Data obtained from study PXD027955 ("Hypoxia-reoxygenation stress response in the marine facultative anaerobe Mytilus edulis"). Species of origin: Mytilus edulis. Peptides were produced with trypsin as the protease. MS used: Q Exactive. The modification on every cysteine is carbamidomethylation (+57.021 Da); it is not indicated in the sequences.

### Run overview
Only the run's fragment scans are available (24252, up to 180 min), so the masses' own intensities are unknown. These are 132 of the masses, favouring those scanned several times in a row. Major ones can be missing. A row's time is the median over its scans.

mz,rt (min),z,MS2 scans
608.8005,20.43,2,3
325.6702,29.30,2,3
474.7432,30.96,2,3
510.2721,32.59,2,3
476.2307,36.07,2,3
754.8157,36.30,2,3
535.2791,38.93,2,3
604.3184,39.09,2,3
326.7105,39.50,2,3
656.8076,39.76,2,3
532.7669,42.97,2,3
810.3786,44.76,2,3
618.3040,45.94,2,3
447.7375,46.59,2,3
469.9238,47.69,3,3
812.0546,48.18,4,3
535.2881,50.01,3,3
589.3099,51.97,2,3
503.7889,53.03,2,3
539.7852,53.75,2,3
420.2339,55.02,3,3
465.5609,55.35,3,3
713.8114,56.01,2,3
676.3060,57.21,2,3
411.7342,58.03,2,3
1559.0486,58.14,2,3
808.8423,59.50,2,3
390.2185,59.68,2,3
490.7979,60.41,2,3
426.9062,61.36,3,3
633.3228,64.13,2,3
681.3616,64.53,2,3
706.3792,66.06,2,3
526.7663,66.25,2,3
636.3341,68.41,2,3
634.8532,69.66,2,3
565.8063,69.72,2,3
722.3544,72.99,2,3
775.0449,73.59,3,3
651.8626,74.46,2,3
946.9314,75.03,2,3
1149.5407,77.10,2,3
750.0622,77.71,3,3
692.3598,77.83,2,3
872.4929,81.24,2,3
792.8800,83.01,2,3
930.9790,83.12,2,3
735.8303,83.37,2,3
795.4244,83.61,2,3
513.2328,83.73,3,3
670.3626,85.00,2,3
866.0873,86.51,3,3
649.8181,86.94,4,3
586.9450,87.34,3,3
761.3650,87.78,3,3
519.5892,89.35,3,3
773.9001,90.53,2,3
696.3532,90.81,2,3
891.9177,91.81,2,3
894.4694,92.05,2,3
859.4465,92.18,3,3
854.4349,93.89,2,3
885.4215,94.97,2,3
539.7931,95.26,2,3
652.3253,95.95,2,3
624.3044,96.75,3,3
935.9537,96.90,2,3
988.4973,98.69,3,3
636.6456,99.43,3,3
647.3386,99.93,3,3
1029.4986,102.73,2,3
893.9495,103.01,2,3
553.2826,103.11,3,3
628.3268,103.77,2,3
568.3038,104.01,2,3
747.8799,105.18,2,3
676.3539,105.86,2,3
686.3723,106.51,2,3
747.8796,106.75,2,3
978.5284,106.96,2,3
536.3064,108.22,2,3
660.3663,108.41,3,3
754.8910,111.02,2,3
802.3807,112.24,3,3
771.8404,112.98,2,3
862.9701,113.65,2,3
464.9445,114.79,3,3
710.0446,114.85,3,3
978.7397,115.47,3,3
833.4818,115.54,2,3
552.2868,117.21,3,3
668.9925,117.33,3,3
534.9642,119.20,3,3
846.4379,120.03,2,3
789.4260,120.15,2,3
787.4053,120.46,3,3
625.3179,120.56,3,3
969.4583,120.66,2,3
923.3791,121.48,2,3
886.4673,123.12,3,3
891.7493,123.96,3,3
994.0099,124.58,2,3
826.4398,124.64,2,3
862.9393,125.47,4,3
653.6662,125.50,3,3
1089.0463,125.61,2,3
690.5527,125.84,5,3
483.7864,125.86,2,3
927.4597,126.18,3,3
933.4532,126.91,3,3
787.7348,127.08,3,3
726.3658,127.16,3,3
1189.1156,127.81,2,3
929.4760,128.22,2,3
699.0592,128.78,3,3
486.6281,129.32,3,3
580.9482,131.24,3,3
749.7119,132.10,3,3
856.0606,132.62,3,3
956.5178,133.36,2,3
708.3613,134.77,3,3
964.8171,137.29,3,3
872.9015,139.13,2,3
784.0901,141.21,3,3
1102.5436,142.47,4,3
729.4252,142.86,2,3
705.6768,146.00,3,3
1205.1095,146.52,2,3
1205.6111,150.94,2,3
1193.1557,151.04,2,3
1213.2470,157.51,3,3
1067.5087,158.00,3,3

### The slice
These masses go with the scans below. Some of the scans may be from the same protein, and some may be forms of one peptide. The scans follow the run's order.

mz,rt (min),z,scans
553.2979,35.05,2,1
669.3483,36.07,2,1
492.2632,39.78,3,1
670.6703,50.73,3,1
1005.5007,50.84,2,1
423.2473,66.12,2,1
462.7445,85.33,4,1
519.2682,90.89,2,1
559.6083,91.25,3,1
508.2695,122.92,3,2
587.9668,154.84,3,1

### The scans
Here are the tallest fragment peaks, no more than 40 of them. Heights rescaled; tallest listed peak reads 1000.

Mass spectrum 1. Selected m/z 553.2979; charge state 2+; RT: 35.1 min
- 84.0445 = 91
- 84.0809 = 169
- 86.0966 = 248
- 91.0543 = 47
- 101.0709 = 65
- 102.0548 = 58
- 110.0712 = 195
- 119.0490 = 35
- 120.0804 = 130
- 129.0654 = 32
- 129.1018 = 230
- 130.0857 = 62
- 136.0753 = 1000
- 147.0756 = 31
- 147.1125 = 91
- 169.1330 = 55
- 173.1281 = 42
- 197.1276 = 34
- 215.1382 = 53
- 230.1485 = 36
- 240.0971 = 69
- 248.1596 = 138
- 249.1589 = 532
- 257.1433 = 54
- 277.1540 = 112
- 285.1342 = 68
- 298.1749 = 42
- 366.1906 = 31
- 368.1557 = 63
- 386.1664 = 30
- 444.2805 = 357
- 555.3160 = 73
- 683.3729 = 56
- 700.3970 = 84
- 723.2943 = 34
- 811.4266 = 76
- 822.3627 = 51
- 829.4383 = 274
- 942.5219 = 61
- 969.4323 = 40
Rank 1: YLEQQPVTK
Match probability: 99%
Other contenders: n/a
Protein: G protein-coupled receptor kinase (MEDL_46527, A0A8S3TJX5)
Fragment matches: 84.0445 = E-H2O immonium, 84.0809 = K-NH3 immonium, 86.0966 = L/I immonium, 101.0709 = Q immonium, 102.0548 = E immonium, 129.1018 = y1-H2O+, 130.0857 = y1-NH3+, 136.0753 = Y immonium, 147.1125 = y1+, 169.1330 = internal-PV-CO, 197.1276 = internal-PV, 230.1485 = y2-H2O+, 248.1596 = y2+, 249.1589 = a2+, 277.1540 = b2+, 298.1749 = internal-PVT, 368.1557 = internal-EQQ-H2O, 386.1664 = internal-EQQ, 444.2805 = y4+, 555.3160 = y5-NH3+, 683.3729 = y6-NH3+, 700.3970 = y6+, 811.4266 = y7-H2O+, 829.4383 = y7+, 942.5219 = y8+

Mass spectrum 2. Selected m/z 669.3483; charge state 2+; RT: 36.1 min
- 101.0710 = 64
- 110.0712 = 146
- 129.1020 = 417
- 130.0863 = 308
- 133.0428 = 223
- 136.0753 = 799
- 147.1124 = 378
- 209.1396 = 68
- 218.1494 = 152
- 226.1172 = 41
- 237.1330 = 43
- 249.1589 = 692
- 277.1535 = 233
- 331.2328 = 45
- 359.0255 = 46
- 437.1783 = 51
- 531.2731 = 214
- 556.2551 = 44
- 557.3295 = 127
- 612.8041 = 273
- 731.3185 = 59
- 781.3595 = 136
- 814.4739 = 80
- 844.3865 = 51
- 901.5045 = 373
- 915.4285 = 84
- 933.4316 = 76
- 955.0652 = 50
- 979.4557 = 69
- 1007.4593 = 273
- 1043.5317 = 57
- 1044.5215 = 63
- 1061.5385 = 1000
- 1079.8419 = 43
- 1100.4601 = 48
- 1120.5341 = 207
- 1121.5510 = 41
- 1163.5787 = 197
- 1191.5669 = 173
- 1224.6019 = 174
Rank 1: LYCSTRPELAK
Match probability: 99%
Other contenders: n/a
Protein: G protein-coupled receptor kinase (MEDL_46527, A0A8S3TJX5)
Fragment matches: 129.1020 = y1-H2O+, 130.0863 = y1-NH3+, 133.0428 = C(cam) immonium, 136.0753 = Y immonium, 147.1124 = y1+, 218.1494 = y2+, 249.1589 = a2+, 277.1535 = b2+, 331.2328 = y3+, 531.2731 = y9++, 557.3295 = y5+, 612.8041 = y10++, 781.3595 = b6+, 814.4739 = y7+, 901.5045 = y8+, 1007.4593 = b8+, 1043.5317 = y9-H2O+, 1061.5385 = y9+, 1120.5341 = b9+, 1224.6019 = y10+

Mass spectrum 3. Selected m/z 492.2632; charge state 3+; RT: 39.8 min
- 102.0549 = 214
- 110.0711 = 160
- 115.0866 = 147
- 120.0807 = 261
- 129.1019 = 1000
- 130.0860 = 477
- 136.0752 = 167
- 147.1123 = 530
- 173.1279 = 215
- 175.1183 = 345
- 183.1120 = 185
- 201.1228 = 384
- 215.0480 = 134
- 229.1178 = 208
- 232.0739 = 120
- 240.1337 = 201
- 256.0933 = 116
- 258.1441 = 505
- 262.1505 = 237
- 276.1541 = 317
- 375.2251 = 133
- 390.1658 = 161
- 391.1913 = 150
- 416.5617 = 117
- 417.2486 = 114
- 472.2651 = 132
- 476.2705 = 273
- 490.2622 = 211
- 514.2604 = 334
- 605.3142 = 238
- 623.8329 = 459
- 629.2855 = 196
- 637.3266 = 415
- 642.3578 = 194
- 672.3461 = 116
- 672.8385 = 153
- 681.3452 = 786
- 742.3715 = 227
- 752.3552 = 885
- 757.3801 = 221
Rank 1: LDLREDKETVEK
Match probability: 99%
Other contenders: n/a
Protein: RAC1 (MEDL_20068, A0A8S3RD06)
Fragment matches: 102.0549 = E immonium, 129.1019 = y1-H2O+, 130.0860 = y1-NH3+, 147.1123 = y1+, 201.1228 = a2+, 229.1178 = b2+, 258.1441 = y2-H2O+, 276.1541 = y2+, 375.2251 = y3+, 476.2705 = y4+, 514.2604 = internal-DLRE, 605.3142 = y5+, 623.8329 = y10++, 672.3461 = y11-H2O++, 672.8385 = y11-NH3++, 681.3452 = y11++, 742.3715 = b6+

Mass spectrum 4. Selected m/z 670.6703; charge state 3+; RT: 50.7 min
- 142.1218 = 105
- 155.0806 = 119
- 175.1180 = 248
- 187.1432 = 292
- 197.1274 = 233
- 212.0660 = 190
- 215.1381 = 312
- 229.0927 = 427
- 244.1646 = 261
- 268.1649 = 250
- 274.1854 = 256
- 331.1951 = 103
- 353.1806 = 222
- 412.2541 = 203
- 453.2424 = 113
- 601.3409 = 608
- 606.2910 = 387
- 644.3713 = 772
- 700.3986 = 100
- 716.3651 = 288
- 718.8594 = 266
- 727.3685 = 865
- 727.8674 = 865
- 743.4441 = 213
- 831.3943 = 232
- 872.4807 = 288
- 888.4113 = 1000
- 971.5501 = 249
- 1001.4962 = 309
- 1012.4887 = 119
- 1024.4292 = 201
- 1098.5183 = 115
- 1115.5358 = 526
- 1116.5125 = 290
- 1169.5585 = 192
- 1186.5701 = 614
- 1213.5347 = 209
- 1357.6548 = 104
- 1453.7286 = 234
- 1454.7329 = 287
Rank 1: LTNNNPGIANLGDDNRPSK
Match probability: 99%
Other contenders: n/a
Protein: Mitochondria-eating protein (MEDL_46602, A0A8S3TW84)
Fragment matches: 155.0806 = internal-PG, 187.1432 = a2+, 197.1274 = b2-H2O+, 215.1381 = b2+, 229.0927 = internal-NN, 268.1649 = internal-PGI, 331.1951 = y3+, 412.2541 = internal-IANL, 453.2424 = internal-PGIAN, 601.3409 = y5+, 716.3651 = y6+, 718.8594 = y14-NH3++, 727.3685 = y14++, 727.8674 = y14++ isotope, 831.3943 = y7+, 888.4113 = y8+, 1001.4962 = y9+, 1098.5183 = y10-NH3+, 1115.5358 = y10+, 1169.5585 = y11-NH3+, 1186.5701 = y11+, 1453.7286 = y14+, 1454.7329 = y14+ isotope

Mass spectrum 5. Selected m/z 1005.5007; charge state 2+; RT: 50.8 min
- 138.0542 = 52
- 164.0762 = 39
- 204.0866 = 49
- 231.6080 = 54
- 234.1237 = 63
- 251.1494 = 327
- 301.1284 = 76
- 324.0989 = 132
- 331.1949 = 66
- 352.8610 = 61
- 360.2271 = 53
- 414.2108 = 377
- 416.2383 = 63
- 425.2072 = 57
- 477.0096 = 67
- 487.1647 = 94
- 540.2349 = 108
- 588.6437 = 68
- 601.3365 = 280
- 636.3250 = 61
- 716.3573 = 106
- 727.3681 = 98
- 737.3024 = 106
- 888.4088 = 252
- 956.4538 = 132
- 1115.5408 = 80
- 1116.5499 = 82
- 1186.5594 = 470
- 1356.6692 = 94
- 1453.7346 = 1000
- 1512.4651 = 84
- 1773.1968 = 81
Same neutral mass as scan 4, at another charge and at about the same time. Recurring here: scan 4's y3+, y5+, y6+, y8+, y10+, y11+, y14+ and y14++.
Rank 1: LTNNNPGIANLGDDNRPSK
Match probability: 90%
Other contenders: n/a
Protein: Mitochondria-eating protein (MEDL_46602, A0A8S3TW84)
Fragment matches: 331.1949 = y3+, 425.2072 = b4-H2O+, 540.2349 = b5-NH3+, 601.3365 = y5+, 716.3573 = y6+, 727.3681 = y14++, 888.4088 = y8+, 1115.5408 = y10+, 1116.5499 = y10+ isotope, 1186.5594 = y11+, 1356.6692 = y13+, 1453.7346 = y14+

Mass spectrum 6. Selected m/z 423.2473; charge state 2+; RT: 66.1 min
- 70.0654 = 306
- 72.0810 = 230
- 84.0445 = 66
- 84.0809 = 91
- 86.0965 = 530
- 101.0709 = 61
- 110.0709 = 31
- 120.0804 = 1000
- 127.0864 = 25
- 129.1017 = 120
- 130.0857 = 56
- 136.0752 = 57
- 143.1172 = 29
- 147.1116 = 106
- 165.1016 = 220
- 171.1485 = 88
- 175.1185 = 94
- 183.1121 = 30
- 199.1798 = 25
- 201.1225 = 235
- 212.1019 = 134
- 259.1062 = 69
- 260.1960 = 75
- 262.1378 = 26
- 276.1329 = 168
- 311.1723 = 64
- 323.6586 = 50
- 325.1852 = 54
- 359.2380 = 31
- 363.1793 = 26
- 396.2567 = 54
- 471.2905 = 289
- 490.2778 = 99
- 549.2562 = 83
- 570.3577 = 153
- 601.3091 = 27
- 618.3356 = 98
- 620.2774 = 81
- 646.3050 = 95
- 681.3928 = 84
Rank 1: FQVPNIK
Match probability: 90%
Other contenders: n/a
Protein: PRA1 family protein (MEDL_30735, A0A8S3S7D5)
Fragment matches: 70.0654 = P immonium, 72.0810 = V immonium, 84.0445 = Q-NH3 immonium, 84.0809 = K-NH3 immonium, 86.0965 = L/I immonium, 101.0709 = Q immonium, 120.0804 = F immonium, 129.1017 = y1-H2O+, 130.0857 = y1-NH3+, 147.1116 = y1+, 212.1019 = internal-PN, 259.1062 = b2-NH3+, 260.1960 = y2+, 276.1329 = b2+, 311.1723 = internal-VPN, 325.1852 = internal-QVP, 471.2905 = y4+, 570.3577 = y5+, 681.3928 = y6-NH3+

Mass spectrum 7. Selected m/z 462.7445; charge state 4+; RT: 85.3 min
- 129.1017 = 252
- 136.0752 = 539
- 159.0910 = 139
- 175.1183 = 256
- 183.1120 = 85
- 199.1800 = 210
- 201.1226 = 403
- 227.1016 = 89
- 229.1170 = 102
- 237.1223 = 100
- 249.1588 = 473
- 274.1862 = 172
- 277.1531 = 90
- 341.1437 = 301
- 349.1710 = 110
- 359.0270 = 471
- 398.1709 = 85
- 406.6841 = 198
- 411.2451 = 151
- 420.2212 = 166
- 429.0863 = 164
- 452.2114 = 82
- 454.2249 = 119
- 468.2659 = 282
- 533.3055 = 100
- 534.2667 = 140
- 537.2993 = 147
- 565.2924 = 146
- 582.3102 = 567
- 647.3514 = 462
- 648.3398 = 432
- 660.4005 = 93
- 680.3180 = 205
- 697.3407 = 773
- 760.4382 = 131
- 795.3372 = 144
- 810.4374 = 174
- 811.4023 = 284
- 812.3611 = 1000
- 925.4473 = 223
Rank 1: DLKPENILLDDNGHVR
Match probability: 99%
Other contenders: n/a
Protein: G protein-coupled receptor kinase (MEDL_46527, A0A8S3TJX5)
Fragment matches: 175.1183 = y1+, 201.1226 = a2+, 227.1016 = internal-PE, 229.1170 = b2+, 274.1862 = y2+, 341.1437 = internal-PEN, 349.1710 = y6++, 398.1709 = y7-NH3++, 406.6841 = y7++, 411.2451 = y3+, 454.2249 = y8-H2O++, 468.2659 = y4+, 565.2924 = b5-H2O+, 582.3102 = y5+, 680.3180 = b6-NH3+, 795.3372 = y7-NH3+, 810.4374 = b7+, 812.3611 = y7+, 925.4473 = y8+

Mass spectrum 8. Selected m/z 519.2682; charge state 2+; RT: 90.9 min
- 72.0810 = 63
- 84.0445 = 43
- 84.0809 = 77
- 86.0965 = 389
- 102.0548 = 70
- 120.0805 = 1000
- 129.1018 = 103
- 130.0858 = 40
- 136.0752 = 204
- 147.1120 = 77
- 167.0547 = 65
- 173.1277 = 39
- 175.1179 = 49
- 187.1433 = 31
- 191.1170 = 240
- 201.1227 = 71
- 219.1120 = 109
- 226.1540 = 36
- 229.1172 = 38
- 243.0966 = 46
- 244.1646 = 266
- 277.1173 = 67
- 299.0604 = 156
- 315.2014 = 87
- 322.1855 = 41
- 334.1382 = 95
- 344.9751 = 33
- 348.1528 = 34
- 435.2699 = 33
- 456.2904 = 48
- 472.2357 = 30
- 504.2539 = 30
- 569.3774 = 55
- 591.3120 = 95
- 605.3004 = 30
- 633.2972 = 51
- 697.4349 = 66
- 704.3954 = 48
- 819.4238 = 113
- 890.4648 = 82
Rank 1: FADIFEAPK
Match probability: 99%
Other contenders: n/a
Protein: Trans-1,2-dihydrobenzene-1,2-diol dehydrogenase (MEDL_66152, A0A8S3VEW2)
Fragment matches: 84.0445 = E-H2O immonium, 84.0809 = K-NH3 immonium, 86.0965 = L/I immonium, 102.0548 = E immonium, 120.0805 = F immonium, 129.1018 = y1-H2O+, 130.0858 = y1-NH3+, 147.1120 = y1+, 191.1170 = a2+, 201.1227 = internal-DI-CO, 219.1120 = b2+, 226.1540 = y2-H2O+, 229.1172 = internal-DI, 244.1646 = y2+, 277.1173 = internal-FE, 315.2014 = y3+, 334.1382 = b3+, 348.1528 = internal-FEA, 591.3120 = y5+, 704.3954 = y6+, 819.4238 = y7+, 890.4648 = y8+

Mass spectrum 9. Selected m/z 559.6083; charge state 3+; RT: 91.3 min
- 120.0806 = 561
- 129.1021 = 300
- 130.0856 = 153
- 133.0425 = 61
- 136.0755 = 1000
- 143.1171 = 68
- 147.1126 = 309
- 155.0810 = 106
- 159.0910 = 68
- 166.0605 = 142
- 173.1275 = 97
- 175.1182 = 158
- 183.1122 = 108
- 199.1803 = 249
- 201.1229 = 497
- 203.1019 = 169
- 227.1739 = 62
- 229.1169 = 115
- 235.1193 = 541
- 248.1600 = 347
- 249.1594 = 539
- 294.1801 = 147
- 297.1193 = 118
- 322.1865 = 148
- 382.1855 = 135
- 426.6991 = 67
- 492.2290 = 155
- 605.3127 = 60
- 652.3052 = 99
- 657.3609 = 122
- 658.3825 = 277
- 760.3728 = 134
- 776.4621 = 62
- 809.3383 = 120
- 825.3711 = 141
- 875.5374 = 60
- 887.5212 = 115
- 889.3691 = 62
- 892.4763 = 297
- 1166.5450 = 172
Rank 1: YLPHFWNNLEDTK
Match probability: 99%
Other contenders: n/a
Protein: Uncharacterized protein (MEDL_55458, A0A8S3UAL2)
Fragment matches: 120.0806 = F immonium, 129.1021 = y1-H2O+, 130.0856 = y1-NH3+, 136.0755 = Y immonium, 147.1126 = y1+, 159.0910 = W immonium, 235.1193 = internal-PH, 248.1600 = y2+, 249.1594 = a2+, 382.1855 = internal-PHF, 492.2290 = y4+, 605.3127 = y5+, 652.3052 = y10++, 1166.5450 = y9+

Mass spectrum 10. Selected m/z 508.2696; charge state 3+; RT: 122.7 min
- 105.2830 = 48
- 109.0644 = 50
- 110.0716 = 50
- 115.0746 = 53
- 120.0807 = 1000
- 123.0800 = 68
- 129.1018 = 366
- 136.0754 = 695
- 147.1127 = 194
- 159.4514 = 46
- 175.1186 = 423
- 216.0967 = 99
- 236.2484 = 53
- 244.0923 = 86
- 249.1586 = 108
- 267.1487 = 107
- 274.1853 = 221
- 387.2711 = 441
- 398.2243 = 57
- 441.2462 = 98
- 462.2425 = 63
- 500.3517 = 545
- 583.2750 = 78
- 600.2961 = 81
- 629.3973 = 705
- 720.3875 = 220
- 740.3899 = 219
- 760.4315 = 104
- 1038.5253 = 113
Rank 1: NELKDYMELLVR
Match probability: 99%
Other contenders: n/a
Protein: Fe-S oxidoreductase (MEDL_30065, A0A8S3SE58)
Fragment matches: 136.0754 = Y immonium, 175.1186 = y1+, 216.0967 = a2+, 244.0923 = b2+, 274.1853 = y2+, 387.2711 = y3+, 500.3517 = y4+, 583.2750 = b5-NH3+, 600.2961 = b5+, 629.3973 = y5+, 760.4315 = y6+, 1038.5253 = y8+

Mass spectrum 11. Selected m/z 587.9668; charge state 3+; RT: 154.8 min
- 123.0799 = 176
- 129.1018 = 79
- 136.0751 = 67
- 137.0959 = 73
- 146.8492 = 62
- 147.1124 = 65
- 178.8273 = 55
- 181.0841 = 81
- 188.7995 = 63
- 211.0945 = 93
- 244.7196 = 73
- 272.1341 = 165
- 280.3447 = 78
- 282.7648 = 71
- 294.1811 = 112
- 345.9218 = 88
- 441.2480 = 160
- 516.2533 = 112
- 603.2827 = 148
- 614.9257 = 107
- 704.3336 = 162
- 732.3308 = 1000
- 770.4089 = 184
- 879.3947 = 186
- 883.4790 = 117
Rank 1: RDPFSEFLESLFFK
Match probability: 99%
Other contenders: n/a
Protein: G protein-coupled receptor kinase (MEDL_46527, A0A8S3TJX5)
Fragment matches: 129.1018 = y1-H2O+, 147.1124 = y1+, 272.1341 = b2+, 294.1811 = y2+, 441.2480 = y3+, 516.2533 = b4+, 603.2827 = b5+, 704.3336 = a6+, 732.3308 = b6+, 770.4089 = y6+, 879.3947 = b7+, 883.4790 = y7+

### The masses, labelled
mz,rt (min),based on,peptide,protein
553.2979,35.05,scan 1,YLEQQPVTK,G protein-coupled receptor kinase (A0A8S3TJX5)
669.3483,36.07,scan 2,LYCSTRPELAK,G protein-coupled receptor kinase (A0A8S3TJX5)
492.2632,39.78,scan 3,LDLREDKETVEK,RAC1 (A0A8S3RD06)
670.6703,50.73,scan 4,LTNNNPGIANLGDDNRPSK,Mitochondria-eating protein (A0A8S3TW84)
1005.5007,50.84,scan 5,LTNNNPGIANLGDDNRPSK,Mitochondria-eating protein (A0A8S3TW84)
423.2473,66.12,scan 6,FQVPNIK,PRA1 family protein (A0A8S3S7D5)
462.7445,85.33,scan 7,DLKPENILLDDNGHVR,G protein-coupled receptor kinase (A0A8S3TJX5)
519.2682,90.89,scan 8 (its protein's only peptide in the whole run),FADIFEAPK,"Trans-1,2-dihydrobenzene-1,2-diol dehydrogenase (A0A8S3VEW2) (rests on one peptide)"
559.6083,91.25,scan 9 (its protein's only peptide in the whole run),YLPHFWNNLEDTK,Uncharacterized protein (A0A8S3UAL2) (rests on one peptide)
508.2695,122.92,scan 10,NELKDYMELLVR,Fe-S oxidoreductase (A0A8S3SE58)
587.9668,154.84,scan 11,RDPFSEFLESLFFK,G protein-coupled receptor kinase (A0A8S3TJX5)

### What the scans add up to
- Scans 1, 2, 7 and 11: 4 peptides of G protein-coupled receptor kinase (MEDL_46527, A0A8S3TJX5). These scans cover residues 23-33, 154-167, 174-182 and 310-325 of its 571 residues.